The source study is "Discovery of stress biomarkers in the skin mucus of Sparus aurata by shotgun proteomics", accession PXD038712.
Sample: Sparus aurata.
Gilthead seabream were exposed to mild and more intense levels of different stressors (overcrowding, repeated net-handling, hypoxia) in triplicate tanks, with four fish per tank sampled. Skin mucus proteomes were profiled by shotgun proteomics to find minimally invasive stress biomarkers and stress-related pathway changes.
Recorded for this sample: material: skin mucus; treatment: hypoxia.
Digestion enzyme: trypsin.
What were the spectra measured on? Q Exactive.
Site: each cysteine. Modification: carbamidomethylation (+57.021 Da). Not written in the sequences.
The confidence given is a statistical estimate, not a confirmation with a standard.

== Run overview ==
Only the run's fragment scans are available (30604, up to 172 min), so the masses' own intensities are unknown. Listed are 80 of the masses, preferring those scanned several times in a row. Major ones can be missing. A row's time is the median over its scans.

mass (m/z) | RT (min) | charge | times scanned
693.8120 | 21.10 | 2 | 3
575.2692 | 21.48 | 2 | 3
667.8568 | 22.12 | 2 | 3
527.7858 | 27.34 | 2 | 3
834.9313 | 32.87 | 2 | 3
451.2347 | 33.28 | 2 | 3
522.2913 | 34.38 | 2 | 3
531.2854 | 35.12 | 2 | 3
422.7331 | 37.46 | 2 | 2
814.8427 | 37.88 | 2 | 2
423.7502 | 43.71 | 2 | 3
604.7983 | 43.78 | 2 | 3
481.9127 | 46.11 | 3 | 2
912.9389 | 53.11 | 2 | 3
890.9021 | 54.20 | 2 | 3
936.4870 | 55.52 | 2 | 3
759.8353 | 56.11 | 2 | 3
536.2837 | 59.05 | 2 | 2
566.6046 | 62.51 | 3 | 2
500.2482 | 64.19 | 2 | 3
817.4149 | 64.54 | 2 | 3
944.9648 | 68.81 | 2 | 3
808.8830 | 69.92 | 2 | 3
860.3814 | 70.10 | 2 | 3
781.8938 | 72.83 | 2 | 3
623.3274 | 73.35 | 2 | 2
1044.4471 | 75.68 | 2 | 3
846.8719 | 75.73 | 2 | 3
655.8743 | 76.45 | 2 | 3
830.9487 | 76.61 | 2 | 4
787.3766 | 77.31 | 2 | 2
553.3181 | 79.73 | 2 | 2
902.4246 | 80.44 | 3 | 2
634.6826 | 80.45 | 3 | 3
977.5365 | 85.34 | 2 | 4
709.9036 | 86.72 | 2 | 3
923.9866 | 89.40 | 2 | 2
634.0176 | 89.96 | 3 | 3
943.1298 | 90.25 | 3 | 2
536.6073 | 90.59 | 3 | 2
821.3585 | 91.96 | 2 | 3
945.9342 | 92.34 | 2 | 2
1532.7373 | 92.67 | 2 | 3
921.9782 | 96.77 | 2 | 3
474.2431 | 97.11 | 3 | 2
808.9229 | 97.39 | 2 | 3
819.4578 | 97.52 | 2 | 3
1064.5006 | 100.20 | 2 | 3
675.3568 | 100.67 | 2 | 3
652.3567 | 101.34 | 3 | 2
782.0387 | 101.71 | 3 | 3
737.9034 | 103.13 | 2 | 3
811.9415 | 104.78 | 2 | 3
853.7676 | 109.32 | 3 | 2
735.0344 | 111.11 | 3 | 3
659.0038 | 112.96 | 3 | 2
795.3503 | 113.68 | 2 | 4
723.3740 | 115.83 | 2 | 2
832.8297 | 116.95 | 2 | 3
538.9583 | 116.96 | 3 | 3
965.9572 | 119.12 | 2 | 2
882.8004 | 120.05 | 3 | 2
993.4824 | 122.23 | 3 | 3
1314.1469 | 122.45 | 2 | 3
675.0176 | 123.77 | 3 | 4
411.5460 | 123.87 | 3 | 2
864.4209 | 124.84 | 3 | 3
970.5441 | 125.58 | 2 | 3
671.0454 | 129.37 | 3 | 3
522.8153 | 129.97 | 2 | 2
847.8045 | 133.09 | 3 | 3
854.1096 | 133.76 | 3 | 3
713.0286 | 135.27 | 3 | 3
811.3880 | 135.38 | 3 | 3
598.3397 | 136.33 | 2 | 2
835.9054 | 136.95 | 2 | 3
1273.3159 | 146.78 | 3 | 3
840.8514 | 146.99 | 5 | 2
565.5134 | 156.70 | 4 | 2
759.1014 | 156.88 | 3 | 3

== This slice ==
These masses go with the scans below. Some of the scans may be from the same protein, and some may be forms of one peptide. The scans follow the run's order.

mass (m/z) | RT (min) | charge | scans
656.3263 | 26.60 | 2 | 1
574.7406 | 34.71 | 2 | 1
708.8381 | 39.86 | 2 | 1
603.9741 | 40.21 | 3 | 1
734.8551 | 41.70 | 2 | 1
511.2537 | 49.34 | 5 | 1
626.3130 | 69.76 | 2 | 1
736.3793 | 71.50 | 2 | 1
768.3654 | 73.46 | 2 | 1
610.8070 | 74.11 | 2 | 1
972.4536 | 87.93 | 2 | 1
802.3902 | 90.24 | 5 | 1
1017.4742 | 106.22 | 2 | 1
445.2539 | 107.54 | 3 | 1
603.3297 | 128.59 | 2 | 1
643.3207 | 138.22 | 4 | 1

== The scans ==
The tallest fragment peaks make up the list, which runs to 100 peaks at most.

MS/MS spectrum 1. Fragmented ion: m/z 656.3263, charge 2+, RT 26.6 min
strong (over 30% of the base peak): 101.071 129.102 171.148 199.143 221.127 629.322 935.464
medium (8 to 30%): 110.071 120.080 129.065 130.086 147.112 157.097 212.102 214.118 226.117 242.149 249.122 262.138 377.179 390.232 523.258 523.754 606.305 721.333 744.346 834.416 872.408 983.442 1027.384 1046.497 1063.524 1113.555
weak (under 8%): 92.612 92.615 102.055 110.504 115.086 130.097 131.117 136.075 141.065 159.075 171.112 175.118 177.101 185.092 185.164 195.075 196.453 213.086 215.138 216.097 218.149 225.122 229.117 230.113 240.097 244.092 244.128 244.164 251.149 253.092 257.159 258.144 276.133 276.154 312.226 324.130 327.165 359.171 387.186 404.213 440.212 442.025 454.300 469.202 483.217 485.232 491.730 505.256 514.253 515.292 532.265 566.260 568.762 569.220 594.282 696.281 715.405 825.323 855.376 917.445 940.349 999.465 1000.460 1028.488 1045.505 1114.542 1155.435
First choice: TFQTLDTDKDK, 0.99
From: Calpain-1 catalytic subunit (CAPN1, A0A671V5F1)
Labelled peaks: [(147.112, "y(1)"), (262.138, "y(2)"), (390.232, "y(3)"), (505.256, "y(4)"), (606.305, "y(5)"), (721.333, "y(6)"), (834.416, "y(7)"), (935.464, "y(8)"), (1063.524, "y(9)"), (532.265, "y(9)++"), (249.122, "b(2)"), (377.179, "b(3)"), (129.102, "y(1)-H2O"), (130.086, "y(1)-NH3"), (244.128, "y(2)-H2O"), (917.445, "y(8)-H2O"), (1045.505, "y(9)-H2O"), (1046.497, "y(9)-NH3"), (523.258, "y(9)-H2O++"), (523.754, "y(9)-NH3++"), (359.171, "b(3)-H2O"), (221.127, "a(2)"), (101.071, "immonium Q"), (120.080, "immonium F")]
Probable co-eluting peptide: VVLQQDPQQEK, charge 2, m/z 656.35; its peaks: b(2) 199.143, y(2) 276.154, b(3) 312.226, y(3) 404.213, y(5) 629.322, y(6) 744.346, y(7) 872.408, y(8) 1000.460, y(9) 1113.555

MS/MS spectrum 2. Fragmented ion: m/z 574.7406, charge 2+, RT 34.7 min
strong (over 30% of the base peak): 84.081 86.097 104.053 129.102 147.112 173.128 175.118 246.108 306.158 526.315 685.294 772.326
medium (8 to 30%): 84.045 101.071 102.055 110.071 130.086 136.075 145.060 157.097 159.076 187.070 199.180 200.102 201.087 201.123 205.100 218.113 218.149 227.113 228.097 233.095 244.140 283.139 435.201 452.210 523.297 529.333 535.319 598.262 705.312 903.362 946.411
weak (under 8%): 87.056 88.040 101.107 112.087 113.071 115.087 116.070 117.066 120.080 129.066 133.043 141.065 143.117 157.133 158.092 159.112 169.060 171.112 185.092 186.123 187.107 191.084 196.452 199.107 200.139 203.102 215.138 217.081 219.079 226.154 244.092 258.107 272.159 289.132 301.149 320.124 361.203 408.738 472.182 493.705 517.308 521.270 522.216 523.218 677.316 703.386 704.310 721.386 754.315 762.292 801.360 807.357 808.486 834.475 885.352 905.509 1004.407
First choice: SGTMSSYEMR, 0.99
From: Calpain-1 catalytic subunit (CAPN1, A0A671V5F1)
Labelled peaks: [(175.118, "y(1)"), (306.158, "y(2)"), (435.201, "y(3)"), (598.262, "y(4)"), (685.294, "y(5)"), (772.326, "y(6)"), (903.362, "y(7)"), (1004.407, "y(8)"), (145.060, "b(2)"), (246.108, "b(3)"), (158.092, "y(1)-NH3"), (289.132, "y(2)-NH3"), (754.315, "y(6)-H2O"), (885.352, "y(7)-H2O"), (493.705, "y(8)-H2O++"), (522.216, "y(9)-H2O++"), (228.097, "b(3)-H2O"), (117.066, "a(2)"), (218.113, "a(3)"), (320.124, "internal-TMS"), (84.045, "immonium E-H2O"), (102.055, "immonium E"), (104.053, "immonium M"), (112.087, "immonium R-NH3"), (136.075, "immonium Y")]

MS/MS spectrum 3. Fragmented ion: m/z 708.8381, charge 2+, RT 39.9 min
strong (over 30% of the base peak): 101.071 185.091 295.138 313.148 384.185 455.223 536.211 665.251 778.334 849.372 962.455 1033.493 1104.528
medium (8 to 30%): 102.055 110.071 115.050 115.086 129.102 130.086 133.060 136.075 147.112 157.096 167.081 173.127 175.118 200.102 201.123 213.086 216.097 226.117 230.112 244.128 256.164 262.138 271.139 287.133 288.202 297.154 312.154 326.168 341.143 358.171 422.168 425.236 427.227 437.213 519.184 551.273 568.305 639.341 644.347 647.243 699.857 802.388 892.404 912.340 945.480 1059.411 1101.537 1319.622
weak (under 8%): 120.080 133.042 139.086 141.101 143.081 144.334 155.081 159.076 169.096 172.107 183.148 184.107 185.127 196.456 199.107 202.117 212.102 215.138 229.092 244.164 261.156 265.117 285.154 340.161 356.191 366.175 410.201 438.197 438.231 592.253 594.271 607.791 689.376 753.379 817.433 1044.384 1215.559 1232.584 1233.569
First choice: PSQAAIAIENCDK, 0.90
From: RNA binding motif protein 45 (RBM45, A0A671VN92)
Labelled peaks: [(147.112, "y(1)"), (262.138, "y(2)"), (422.168, "y(3)"), (536.211, "y(4)"), (665.251, "y(5)"), (778.334, "y(6)"), (849.372, "y(7)"), (962.455, "y(8)"), (1033.493, "y(9)"), (1104.528, "y(10)"), (1232.584, "y(11)"), (1319.622, "y(12)"), (185.091, "b(2)"), (313.148, "b(3)"), (384.185, "b(4)"), (455.223, "b(5)"), (568.305, "b(6)"), (639.341, "b(7)"), (129.102, "y(1)-H2O"), (130.086, "y(1)-NH3"), (244.128, "y(2)-H2O"), (519.184, "y(4)-NH3"), (647.243, "y(5)-H2O"), (1215.559, "y(11)-NH3"), (607.791, "y(11)-H2O++"), (167.081, "b(2)-H2O"), (295.138, "b(3)-H2O"), (366.175, "b(4)-H2O"), (437.213, "b(5)-H2O"), (438.197, "b(5)-NH3"), (551.273, "b(6)-NH3"), (157.096, "a(2)"), (285.154, "a(3)"), (356.191, "a(4)"), (427.227, "a(5)"), (115.086, "internal-AA-CO"), (143.081, "internal-AA"), (172.107, "internal-QA-CO"), (185.127, "internal-AI"), (200.102, "internal-QA"), (216.097, "internal-SQ"), (256.164, "internal-AAI"), (271.139, "internal-QAA"), (287.133, "internal-SQA"), (358.171, "internal-SQAA"), (101.071, "immonium Q"), (102.055, "immonium E"), (133.042, "immonium C(cam)")]

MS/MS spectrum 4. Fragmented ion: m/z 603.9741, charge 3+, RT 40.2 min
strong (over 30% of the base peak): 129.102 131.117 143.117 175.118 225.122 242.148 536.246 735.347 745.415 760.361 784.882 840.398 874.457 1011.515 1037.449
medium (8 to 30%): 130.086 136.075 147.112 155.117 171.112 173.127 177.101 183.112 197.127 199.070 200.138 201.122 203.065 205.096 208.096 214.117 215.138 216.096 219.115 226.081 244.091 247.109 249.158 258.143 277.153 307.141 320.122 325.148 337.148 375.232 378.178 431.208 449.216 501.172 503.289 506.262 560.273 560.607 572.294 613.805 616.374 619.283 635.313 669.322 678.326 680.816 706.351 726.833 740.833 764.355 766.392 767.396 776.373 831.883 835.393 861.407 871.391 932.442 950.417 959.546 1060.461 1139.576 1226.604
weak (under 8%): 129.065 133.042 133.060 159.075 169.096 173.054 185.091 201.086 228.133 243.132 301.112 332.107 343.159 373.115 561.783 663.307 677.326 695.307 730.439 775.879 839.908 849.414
First choice: LQVNESQHEELQTVR, 0.99
From: Atlastin 3 (ATL3, A0A671UMT4)
Labelled peaks: [(175.118, "y(1)"), (375.232, "y(3)"), (503.289, "y(4)"), (616.374, "y(5)"), (745.415, "y(6)"), (874.457, "y(7)"), (1011.515, "y(8)"), (506.262, "y(8)++"), (1139.576, "y(9)"), (1226.604, "y(10)"), (613.805, "y(10)++"), (678.326, "y(11)++"), (735.347, "y(12)++"), (784.882, "y(13)++"), (242.148, "b(2)"), (669.322, "y(11)-H2O++"), (726.833, "y(12)-NH3++"), (775.879, "y(13)-H2O++"), (776.373, "y(13)-NH3++"), (839.908, "y(14)-H2O++"), (840.398, "y(14)-NH3++"), (225.122, "b(2)-NH3"), (173.127, "internal-TV-CO"), (183.112, "internal-TV-H2O"), (200.138, "internal-QV-CO"), (201.122, "internal-TV"), (214.117, "internal-VN"), (215.138, "internal-EL-CO"), (216.096, "internal-SQ"), (226.081, "internal-NE-H2O"), (228.133, "internal-QV"), (243.132, "internal-EL"), (244.091, "internal-NE"), (325.148, "internal-VNE-H2O"), (343.159, "internal-VNE")]

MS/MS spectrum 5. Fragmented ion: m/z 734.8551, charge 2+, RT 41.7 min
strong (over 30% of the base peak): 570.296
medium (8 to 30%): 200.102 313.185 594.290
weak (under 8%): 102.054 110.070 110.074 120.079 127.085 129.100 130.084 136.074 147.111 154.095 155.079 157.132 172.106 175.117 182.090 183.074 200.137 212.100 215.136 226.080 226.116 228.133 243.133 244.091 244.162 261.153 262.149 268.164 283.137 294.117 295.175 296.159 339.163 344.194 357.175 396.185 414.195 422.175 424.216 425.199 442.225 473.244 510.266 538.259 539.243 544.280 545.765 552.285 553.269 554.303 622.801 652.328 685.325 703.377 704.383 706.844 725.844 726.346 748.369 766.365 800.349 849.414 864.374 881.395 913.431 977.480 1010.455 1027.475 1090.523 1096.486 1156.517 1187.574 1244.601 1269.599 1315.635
First choice: QAIENLDDPPNSR, 0.99
From: RNA binding motif protein 45 (RBM45, A0A671VN92)
Labelled peaks: [(175.117, "y(1)"), (262.149, "y(2)"), (473.244, "y(4)"), (570.296, "y(5)"), (685.325, "y(6)"), (800.349, "y(7)"), (913.431, "y(8)"), (1027.475, "y(9)"), (1156.517, "y(10)"), (1269.599, "y(11)"), (200.102, "b(2)"), (313.185, "b(3)"), (442.225, "b(4)"), (552.285, "y(5)-H2O"), (553.269, "y(5)-NH3"), (1010.455, "y(9)-NH3"), (182.090, "b(2)-H2O"), (183.074, "b(2)-NH3"), (295.175, "b(3)-H2O"), (296.159, "b(3)-NH3"), (424.216, "b(4)-H2O"), (425.199, "b(4)-NH3"), (538.259, "b(5)-H2O"), (539.243, "b(5)-NH3"), (652.328, "b(6)-NH3"), (766.365, "b(7)-H2O"), (881.395, "b(8)-H2O"), (172.106, "a(2)"), (725.844, "precursor-H2O++"), (200.137, "internal-NL-CO"), (212.100, "internal-PN"), (215.136, "internal-IE-CO"), (226.080, "internal-EN-H2O"), (228.133, "internal-NL"), (243.133, "internal-IE"), (244.091, "internal-EN"), (339.163, "internal-IEN-H2O"), (357.175, "internal-IEN"), (396.185, "internal-PPNS"), (102.054, "immonium E"), (726.346, "precursor-H2O++ 13C")]

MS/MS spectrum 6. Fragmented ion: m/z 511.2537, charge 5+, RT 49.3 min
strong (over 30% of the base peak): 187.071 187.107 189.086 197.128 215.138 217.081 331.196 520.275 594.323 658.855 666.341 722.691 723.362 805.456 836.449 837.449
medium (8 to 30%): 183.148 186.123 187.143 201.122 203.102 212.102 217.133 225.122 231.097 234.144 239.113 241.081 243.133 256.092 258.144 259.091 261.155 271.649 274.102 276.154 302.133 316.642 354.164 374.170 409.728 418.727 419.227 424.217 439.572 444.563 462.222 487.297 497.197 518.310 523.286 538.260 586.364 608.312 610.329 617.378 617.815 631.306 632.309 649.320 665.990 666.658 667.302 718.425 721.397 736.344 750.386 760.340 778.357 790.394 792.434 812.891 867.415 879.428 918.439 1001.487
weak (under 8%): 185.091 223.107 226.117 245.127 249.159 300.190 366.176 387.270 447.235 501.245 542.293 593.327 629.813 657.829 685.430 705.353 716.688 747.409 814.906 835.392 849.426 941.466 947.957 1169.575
First choice: GESLGITHEEPAPHRPTSNPNPSK, 0.99
From: Cysteine and glycine-rich protein 1 (CSRP1, A0A671WEY6)
Labelled peaks: [(234.144, "y(2)"), (331.196, "y(3)"), (542.293, "y(5)"), (271.649, "y(5)++"), (941.466, "y(9)"), (617.815, "y(11)++"), (666.341, "y(12)++"), (444.563, "y(12)+++"), (750.386, "y(14)++"), (814.906, "y(15)++"), (879.428, "y(16)++"), (947.957, "y(17)++"), (632.309, "y(17)+++"), (665.990, "y(18)+++"), (722.691, "y(20)+++"), (187.071, "b(2)"), (274.102, "b(3)"), (657.829, "y(12)-NH3++"), (256.092, "b(3)-H2O"), (258.144, "internal-SLG"), (497.197, "internal-THEE")]
Probable co-eluting peptide: SVIEAVYNK, charge 2, m/z 511.78; its peaks: b(2) 187.107, y(2) 261.155, b(3) 300.190, y(3) 424.217, y(4) 523.286, y(5) 594.323, y(6) 723.362, y(7) 836.449

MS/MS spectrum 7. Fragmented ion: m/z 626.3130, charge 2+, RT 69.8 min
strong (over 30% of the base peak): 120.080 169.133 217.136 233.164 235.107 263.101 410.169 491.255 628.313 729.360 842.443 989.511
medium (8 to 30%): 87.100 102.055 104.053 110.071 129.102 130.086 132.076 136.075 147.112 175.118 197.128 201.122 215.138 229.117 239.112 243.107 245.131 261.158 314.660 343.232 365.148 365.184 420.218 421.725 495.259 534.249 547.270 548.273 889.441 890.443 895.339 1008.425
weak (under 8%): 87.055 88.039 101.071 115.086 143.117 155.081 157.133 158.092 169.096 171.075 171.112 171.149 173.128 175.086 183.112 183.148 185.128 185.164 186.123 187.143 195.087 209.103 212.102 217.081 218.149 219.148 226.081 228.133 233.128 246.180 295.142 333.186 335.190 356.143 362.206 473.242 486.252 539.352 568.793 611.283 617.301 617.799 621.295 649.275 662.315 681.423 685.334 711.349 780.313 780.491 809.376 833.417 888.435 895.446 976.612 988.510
First choice: DFFLTHASSAR, 0.90
From: Calpain-1 catalytic subunit (CAPN1, A0A671V5F1)
Labelled peaks: [(175.118, "y(1)"), (333.186, "y(3)"), (420.218, "y(4)"), (491.255, "y(5)"), (628.313, "y(6)"), (314.660, "y(6)++"), (729.360, "y(7)"), (365.184, "y(7)++"), (842.443, "y(8)"), (421.725, "y(8)++"), (989.511, "y(9)"), (495.259, "y(9)++"), (568.793, "y(10)++"), (263.101, "b(2)"), (410.169, "b(3)"), (158.092, "y(1)-NH3"), (473.242, "y(5)-H2O"), (611.283, "y(6)-NH3"), (711.349, "y(7)-H2O"), (486.252, "y(9)-H2O++"), (88.039, "a(1)"), (235.107, "a(2)"), (617.301, "precursor-H2O++"), (617.799, "precursor-NH3++"), (187.143, "internal-LT-CO"), (197.128, "internal-LT-H2O"), (209.103, "internal-HA"), (215.138, "internal-LT"), (233.164, "internal-FL-CO"), (239.112, "internal-TH"), (261.158, "internal-FL"), (295.142, "internal-FF"), (362.206, "internal-FLT"), (110.071, "immonium H"), (120.080, "immonium F")]

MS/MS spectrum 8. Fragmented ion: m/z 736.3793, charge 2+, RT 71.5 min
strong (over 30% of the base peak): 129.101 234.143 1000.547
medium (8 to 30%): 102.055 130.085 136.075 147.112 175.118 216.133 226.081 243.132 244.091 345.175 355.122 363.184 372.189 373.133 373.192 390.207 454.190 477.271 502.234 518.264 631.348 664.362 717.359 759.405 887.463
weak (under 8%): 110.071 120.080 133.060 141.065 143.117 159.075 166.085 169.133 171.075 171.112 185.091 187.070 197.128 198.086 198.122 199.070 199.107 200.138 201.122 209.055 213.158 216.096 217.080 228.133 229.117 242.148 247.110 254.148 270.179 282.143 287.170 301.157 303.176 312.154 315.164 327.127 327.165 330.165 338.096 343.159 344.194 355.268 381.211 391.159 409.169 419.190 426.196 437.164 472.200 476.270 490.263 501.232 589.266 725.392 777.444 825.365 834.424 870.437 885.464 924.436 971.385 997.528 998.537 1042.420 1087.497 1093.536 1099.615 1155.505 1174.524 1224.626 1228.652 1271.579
First choice: ENEVLQQLQSQR, 0.99
From: Epidermal growth factor receptor pathway substrate 15 (EPS15, A0A671VFY9)
Labelled peaks: [(175.118, "y(1)"), (303.176, "y(2)"), (390.207, "y(3)"), (518.264, "y(4)"), (631.348, "y(5)"), (759.405, "y(6)"), (887.463, "y(7)"), (1000.547, "y(8)"), (1099.615, "y(9)"), (1228.652, "y(10)"), (244.091, "b(2)"), (373.133, "b(3)"), (472.200, "b(4)"), (870.437, "y(7)-NH3"), (226.081, "b(2)-H2O"), (355.122, "b(3)-H2O"), (454.190, "b(4)-H2O"), (102.055, "a(1)"), (216.096, "a(2)"), (343.159, "internal-NEV")]
Probable co-eluting peptide: TTPSYVAFTDSER, charge 2, m/z 737.35; its peaks: y(7) 825.365, y(8) 924.436, y(9) 1087.497, y(10) 1174.524, y(11) 1271.579

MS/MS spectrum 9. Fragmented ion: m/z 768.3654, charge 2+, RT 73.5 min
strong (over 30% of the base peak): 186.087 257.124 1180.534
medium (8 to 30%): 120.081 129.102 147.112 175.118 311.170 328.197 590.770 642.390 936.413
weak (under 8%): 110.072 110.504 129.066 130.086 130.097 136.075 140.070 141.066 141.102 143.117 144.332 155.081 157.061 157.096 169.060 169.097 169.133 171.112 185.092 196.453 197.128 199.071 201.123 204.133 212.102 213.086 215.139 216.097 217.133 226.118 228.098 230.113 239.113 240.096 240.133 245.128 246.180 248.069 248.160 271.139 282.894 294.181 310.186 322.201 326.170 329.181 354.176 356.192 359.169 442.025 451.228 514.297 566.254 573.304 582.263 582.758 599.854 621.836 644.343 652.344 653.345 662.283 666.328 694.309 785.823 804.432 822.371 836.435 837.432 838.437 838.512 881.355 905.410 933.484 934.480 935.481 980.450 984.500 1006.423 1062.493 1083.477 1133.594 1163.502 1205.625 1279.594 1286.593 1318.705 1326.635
First choice: ANAVPFNQQDFER, 0.99
From: a variant or close relative of Calpain-1 catalytic subunit (CAPN1, A0A671V5F1)
Labelled peaks: [(175.118, "y(1)"), (451.228, "y(3)"), (566.254, "y(4)"), (694.309, "y(5)"), (822.371, "y(6)"), (936.413, "y(7)"), (1083.477, "y(8)"), (1180.534, "y(9)"), (590.770, "y(9)++"), (1279.594, "y(10)"), (186.087, "b(2)"), (257.124, "b(3)"), (356.192, "b(4)"), (1163.502, "y(9)-NH3"), (582.263, "y(9)-NH3++"), (169.060, "b(2)-NH3"), (239.113, "b(3)-H2O"), (240.096, "b(3)-NH3"), (328.197, "a(4)"), (143.117, "internal-AV-CO"), (169.133, "internal-VP-CO"), (171.112, "internal-AV"), (197.128, "internal-VP"), (217.133, "internal-PF-CO"), (245.128, "internal-PF"), (359.169, "internal-PFN"), (120.081, "immonium F")]

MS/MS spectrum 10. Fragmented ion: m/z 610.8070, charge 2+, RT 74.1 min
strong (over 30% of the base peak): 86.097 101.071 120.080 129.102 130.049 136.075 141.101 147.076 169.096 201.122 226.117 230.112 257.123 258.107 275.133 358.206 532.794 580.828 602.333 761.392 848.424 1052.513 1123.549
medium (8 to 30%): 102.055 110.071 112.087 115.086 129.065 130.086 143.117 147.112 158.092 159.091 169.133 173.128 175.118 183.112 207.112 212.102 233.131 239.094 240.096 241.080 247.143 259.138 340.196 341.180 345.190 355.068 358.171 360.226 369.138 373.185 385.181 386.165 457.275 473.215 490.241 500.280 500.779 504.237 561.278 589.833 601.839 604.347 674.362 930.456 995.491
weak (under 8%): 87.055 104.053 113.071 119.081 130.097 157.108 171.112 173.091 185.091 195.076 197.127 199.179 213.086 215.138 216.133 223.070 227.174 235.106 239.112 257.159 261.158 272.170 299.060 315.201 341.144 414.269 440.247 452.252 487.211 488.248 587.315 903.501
First choice: PAGFSSIAPMSR, 0.99
From: RNA binding motif protein 45 (RBM45, A0A671VN92)
Labelled peaks: [(175.118, "y(1)"), (490.241, "y(4)"), (561.278, "y(5)"), (674.362, "y(6)"), (761.392, "y(7)"), (848.424, "y(8)"), (995.491, "y(9)"), (1052.513, "y(10)"), (1123.549, "y(11)"), (169.096, "b(2)"), (226.117, "b(3)"), (373.185, "b(4)"), (157.108, "y(1)-H2O"), (158.092, "y(1)-NH3"), (473.215, "y(4)-NH3"), (141.101, "a(2)"), (345.190, "a(4)"), (86.097, "immonium L/I"), (104.053, "immonium M"), (112.087, "immonium R-NH3"), (120.080, "immonium F")]

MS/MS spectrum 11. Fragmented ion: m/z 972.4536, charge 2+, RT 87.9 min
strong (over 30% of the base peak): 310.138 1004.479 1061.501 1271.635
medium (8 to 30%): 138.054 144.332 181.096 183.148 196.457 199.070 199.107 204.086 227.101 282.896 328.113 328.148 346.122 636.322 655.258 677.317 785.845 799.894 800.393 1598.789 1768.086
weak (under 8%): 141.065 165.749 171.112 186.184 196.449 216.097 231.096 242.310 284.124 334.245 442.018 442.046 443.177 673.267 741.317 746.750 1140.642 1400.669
First choice: DTEPTEPLGPMVANETSR, 0.90
From: DENN/MADD domain containing 2Da (DENND2D, A0A671VR15)
Labelled peaks: [(677.317, "y(6)"), (1004.479, "y(9)"), (1061.501, "y(10)"), (1271.635, "y(12)"), (636.322, "y(12)++"), (1400.669, "y(13)"), (1598.789, "y(15)"), (799.894, "y(15)++"), (346.122, "b(3)"), (443.177, "b(4)"), (673.267, "b(6)"), (199.070, "b(2)-H2O"), (328.113, "b(3)-H2O"), (655.258, "b(6)-H2O"), (171.112, "internal-LG"), (181.096, "internal-PT-H2O"), (199.107, "internal-PT"), (227.101, "internal-EP"), (231.096, "internal-TE"), (310.138, "internal-TEP-H2O"), (328.148, "internal-TEP"), (800.393, "y(15)++ 13C")]

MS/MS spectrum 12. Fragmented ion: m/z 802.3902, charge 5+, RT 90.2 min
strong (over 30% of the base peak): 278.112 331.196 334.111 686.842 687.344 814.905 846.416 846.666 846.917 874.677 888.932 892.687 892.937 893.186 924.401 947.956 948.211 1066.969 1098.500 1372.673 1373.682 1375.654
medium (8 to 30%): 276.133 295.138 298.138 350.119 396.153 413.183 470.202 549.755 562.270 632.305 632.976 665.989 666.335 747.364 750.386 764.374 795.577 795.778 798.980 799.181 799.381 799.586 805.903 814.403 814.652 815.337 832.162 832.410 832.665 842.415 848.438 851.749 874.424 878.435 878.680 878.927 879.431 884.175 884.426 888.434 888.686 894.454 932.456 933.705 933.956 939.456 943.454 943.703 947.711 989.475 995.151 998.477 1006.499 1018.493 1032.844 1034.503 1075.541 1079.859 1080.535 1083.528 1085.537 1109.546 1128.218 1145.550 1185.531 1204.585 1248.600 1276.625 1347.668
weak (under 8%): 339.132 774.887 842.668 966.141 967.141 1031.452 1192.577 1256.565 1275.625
Against scan 6, this peptide measures about 1455.68 Da heavier. Shared peaks include scan 6's y(3), y(12)++, y(14)++, y(15)++, y(16)++, y(17)++, y(17)+++ and y(18)+++.
First choice: GYGYGQGAGTLSTDKGESLGITHEEPAPHRPTSNPNPSK, 0.90
From: Cysteine and glycine-rich protein 1 (CSRP1, A0A671WEY6)
Labelled peaks: [(331.196, "y(3)"), (666.335, "y(12)++"), (750.386, "y(14)++"), (814.905, "y(15)++"), (879.431, "y(16)++"), (947.956, "y(17)++"), (632.305, "y(17)+++"), (998.477, "y(18)++"), (665.989, "y(18)+++"), (1083.528, "y(20)++"), (832.410, "y(23)+++"), (1276.625, "y(24)++"), (932.456, "y(26)+++"), (966.141, "y(27)+++"), (995.151, "y(28)+++"), (1032.844, "y(29)+++"), (1085.537, "y(31)+++"), (1128.218, "y(33)+++"), (278.112, "b(3)"), (1080.535, "y(10)-NH3"), (805.903, "y(15)-H2O++"), (989.475, "y(18)-H2O++"), (798.980, "precursor-NH3^5"), (298.138, "internal-EPA"), (799.181, "precursor-NH3^5 13C"), (799.381, "precursor-NH3^5 13C2"), (799.586, "precursor-NH3^5 13C3")]
Probable co-eluting peptide: TQPAEDISVVSWNR, charge 2, m/z 801.40; its peaks: y(4) 562.270, y(9) 1075.541, y(10) 1204.585, y(11) 1275.625, y(12) 1372.673

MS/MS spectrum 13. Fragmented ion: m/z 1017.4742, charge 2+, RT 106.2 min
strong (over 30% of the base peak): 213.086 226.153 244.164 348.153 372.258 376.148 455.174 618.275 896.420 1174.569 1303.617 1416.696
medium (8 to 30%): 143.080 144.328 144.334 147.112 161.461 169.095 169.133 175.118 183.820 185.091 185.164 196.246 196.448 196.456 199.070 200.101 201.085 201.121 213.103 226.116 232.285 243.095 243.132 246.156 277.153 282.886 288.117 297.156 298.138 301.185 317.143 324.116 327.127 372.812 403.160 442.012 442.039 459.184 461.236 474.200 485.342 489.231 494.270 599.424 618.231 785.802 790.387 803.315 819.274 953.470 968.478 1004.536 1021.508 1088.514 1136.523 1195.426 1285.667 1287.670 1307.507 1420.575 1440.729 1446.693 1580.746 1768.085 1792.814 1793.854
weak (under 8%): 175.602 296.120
First choice: (ac)-AEPDYLEGDCDELIKPK, 0.99
From: Family with sequence similarity 107 member B (fam107b, A0A671VKJ3)
Labelled peaks: [(147.112, "y(1)"), (244.164, "y(2)"), (372.258, "y(3)"), (485.342, "y(4)"), (1174.569, "y(10)"), (1303.617, "y(11)"), (1416.696, "y(12)"), (790.387, "y(13)++"), (896.420, "y(15)++"), (243.095, "b(2)"), (455.174, "b(4)"), (618.231, "b(5)"), (226.153, "y(2)-H2O"), (376.148, "internal-PDY"), (489.231, "internal-PDYL"), (618.275, "internal-PDYLE")]

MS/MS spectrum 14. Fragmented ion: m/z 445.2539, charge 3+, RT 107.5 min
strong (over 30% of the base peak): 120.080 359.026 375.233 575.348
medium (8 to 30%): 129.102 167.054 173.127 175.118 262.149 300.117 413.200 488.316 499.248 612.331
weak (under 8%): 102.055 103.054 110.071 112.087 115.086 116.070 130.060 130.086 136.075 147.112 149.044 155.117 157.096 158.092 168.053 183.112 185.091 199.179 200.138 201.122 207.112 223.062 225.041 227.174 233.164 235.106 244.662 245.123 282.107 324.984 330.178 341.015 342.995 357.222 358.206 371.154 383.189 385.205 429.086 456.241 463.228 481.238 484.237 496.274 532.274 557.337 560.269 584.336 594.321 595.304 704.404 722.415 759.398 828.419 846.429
First choice: KAPSDLFSIISR, 0.99
From: Calpain-1 catalytic subunit (CAPN1, A0A671V5F1)
Labelled peaks: [(175.118, "y(1)"), (262.149, "y(2)"), (375.233, "y(3)"), (488.316, "y(4)"), (244.662, "y(4)++"), (575.348, "y(5)"), (722.415, "y(6)"), (200.138, "b(2)"), (499.248, "b(5)"), (612.331, "b(6)"), (759.398, "b(7)"), (846.429, "b(8)"), (158.092, "y(1)-NH3"), (245.123, "y(2)-NH3"), (357.222, "y(3)-H2O"), (358.206, "y(3)-NH3"), (557.337, "y(5)-H2O"), (704.404, "y(6)-H2O"), (183.112, "b(2)-NH3"), (481.238, "b(5)-H2O"), (594.321, "b(6)-H2O"), (595.304, "b(6)-NH3"), (828.419, "b(8)-H2O"), (584.336, "a(6)"), (157.096, "internal-PS-CO"), (173.127, "internal-SI-CO"), (185.091, "internal-PS"), (199.179, "internal-II-CO"), (201.122, "internal-SI"), (207.112, "internal-FS-CO"), (227.174, "internal-II"), (235.106, "internal-FS"), (282.107, "internal-PSD-H2O"), (300.117, "internal-PSD"), (371.154, "internal-APSD"), (413.200, "internal-PSDL"), (560.269, "internal-PSDLF"), (112.087, "immonium R-NH3"), (120.080, "immonium F")]

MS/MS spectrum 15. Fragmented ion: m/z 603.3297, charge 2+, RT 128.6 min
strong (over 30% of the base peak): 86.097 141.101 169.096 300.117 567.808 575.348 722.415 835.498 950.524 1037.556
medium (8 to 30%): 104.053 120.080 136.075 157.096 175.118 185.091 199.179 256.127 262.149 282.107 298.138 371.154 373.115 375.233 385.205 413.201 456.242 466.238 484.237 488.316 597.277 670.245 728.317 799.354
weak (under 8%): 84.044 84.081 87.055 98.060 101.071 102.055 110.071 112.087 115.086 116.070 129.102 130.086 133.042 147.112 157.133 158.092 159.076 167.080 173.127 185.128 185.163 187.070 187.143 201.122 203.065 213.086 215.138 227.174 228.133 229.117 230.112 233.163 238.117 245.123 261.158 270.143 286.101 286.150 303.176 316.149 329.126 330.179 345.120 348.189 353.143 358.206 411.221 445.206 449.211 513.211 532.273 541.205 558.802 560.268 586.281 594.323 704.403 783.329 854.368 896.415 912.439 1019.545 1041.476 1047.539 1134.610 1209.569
Against scan 14, this peptide measures about 128.10 Da lighter. Shared peaks include scan 14's y(1), y(2), y(3), y(4), y(5) and y(6). Moved by the same mass: that scan's b(5) to 371.154 (b(4) here), b(6) to 484.237 (b(5) here).
First choice: APSDLFSIISR, 0.99
From: Calpain-1 catalytic subunit (CAPN1, A0A671V5F1)
Labelled peaks: [(175.118, "y(1)"), (262.149, "y(2)"), (375.233, "y(3)"), (488.316, "y(4)"), (575.348, "y(5)"), (722.415, "y(6)"), (835.498, "y(7)"), (950.524, "y(8)"), (1037.556, "y(9)"), (1134.610, "y(10)"), (567.808, "y(10)++"), (169.096, "b(2)"), (256.127, "b(3)"), (371.154, "b(4)"), (484.237, "b(5)"), (158.092, "y(1)-NH3"), (245.123, "y(2)-NH3"), (358.206, "y(3)-NH3"), (704.403, "y(6)-H2O"), (1019.545, "y(9)-H2O"), (558.802, "y(10)-H2O++"), (238.117, "b(3)-H2O"), (353.143, "b(4)-H2O"), (141.101, "a(2)"), (228.133, "a(3)"), (456.242, "a(5)"), (594.323, "precursor-H2O++"), (157.096, "internal-PS-CO"), (167.080, "internal-PS-H2O"), (173.127, "internal-SI-CO"), (185.091, "internal-PS"), (199.179, "internal-II-CO"), (201.122, "internal-SI"), (203.065, "internal-SD"), (227.174, "internal-II"), (229.117, "internal-DL"), (233.163, "internal-LF-CO"), (261.158, "internal-LF"), (282.107, "internal-PSD-H2O"), (298.138, "internal-SDL-H2O"), (300.117, "internal-PSD"), (316.149, "internal-SDL"), (330.179, "internal-LFS-H2O"), (348.189, "internal-LFS"), (413.201, "internal-PSDL"), (560.268, "internal-PSDLF"), (86.097, "immonium L/I"), (112.087, "immonium R-NH3"), (120.080, "immonium F")]

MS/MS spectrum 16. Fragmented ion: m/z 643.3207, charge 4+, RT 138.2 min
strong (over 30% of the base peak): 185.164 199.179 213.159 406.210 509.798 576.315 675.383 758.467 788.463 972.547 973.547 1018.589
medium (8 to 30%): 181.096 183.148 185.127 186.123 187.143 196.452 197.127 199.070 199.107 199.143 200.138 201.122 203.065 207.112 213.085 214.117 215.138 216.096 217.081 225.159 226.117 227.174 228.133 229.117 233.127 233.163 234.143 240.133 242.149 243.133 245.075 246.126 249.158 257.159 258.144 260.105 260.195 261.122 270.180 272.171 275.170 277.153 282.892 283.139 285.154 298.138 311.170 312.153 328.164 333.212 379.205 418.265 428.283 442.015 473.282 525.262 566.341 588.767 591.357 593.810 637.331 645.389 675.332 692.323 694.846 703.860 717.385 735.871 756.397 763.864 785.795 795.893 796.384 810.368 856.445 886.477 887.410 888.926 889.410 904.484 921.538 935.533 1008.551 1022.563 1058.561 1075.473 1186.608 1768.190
First choice: LVLQHPDTPGQSDCSFLVGLMQK, 0.90
From: Calpain-1 catalytic subunit (CAPN1, A0A671V5F1)
Labelled peaks: [(275.170, "y(2)"), (406.210, "y(3)"), (576.315, "y(5)"), (675.383, "y(6)"), (788.463, "y(7)"), (935.533, "y(8)"), (1022.563, "y(9)"), (213.159, "b(2)"), (591.357, "b(5)"), (904.484, "b(8)"), (1058.561, "b(10)"), (1186.608, "b(11)"), (593.810, "b(11)++"), (637.331, "b(12)++"), (694.846, "b(13)++"), (257.159, "y(2)-H2O"), (258.144, "y(2)-NH3"), (886.477, "b(8)-H2O"), (185.164, "a(2)"), (270.180, "internal-LVG"), (283.139, "internal-PGQ"), (379.205, "internal-LQH")]

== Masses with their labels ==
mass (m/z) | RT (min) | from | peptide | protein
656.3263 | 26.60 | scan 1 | TFQTLDTDKDK | CAPN1
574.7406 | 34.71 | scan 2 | SGTMSSYEMR | CAPN1
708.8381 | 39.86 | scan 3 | PSQAAIAIENCDK | RBM45
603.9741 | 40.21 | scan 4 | LQVNESQHEELQTVR | ATL3
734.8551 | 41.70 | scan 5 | QAIENLDDPPNSR | RBM45
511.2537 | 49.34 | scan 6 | GESLGITHEEPAPHRPTSNPNPSK | CSRP1
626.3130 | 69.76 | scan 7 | DFFLTHASSAR | CAPN1
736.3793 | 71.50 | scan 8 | ENEVLQQLQSQR | EPS15
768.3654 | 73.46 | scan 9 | ANAVPFNQQDFER | a variant or close relative of CAPN1
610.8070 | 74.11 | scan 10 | PAGFSSIAPMSR | RBM45
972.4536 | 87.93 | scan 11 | DTEPTEPLGPMVANETSR | DENND2D
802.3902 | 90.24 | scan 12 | GYGYGQGAGTLSTDKGESLGITHEEPAPHRPTSNPNPSK | CSRP1
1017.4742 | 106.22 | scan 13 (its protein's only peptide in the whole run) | (ac)-AEPDYLEGDCDELIKPK | fam107b (rests on one peptide)
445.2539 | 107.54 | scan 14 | KAPSDLFSIISR | CAPN1
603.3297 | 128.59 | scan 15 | APSDLFSIISR | CAPN1
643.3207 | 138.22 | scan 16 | LVLQHPDTPGQSDCSFLVGLMQK | CAPN1

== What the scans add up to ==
- Scans 1, 2, 7, 9, 14, 15 and 16: 7 peptides of Calpain-1 catalytic subunit (CAPN1, A0A671V5F1) or of its close relatives.
- Scans 3, 5 and 10: 3 peptides of RNA binding motif protein 45 (RBM45, A0A671VN92). These scans cover residues 8-20, 163-175 and 360-371 of its 477 residues.
- Scans 6 and 12: 2 peptides of Cysteine and glycine-rich protein 1 (CSRP1, A0A671WEY6). These scans cover residues 69-107 of its 193 residues.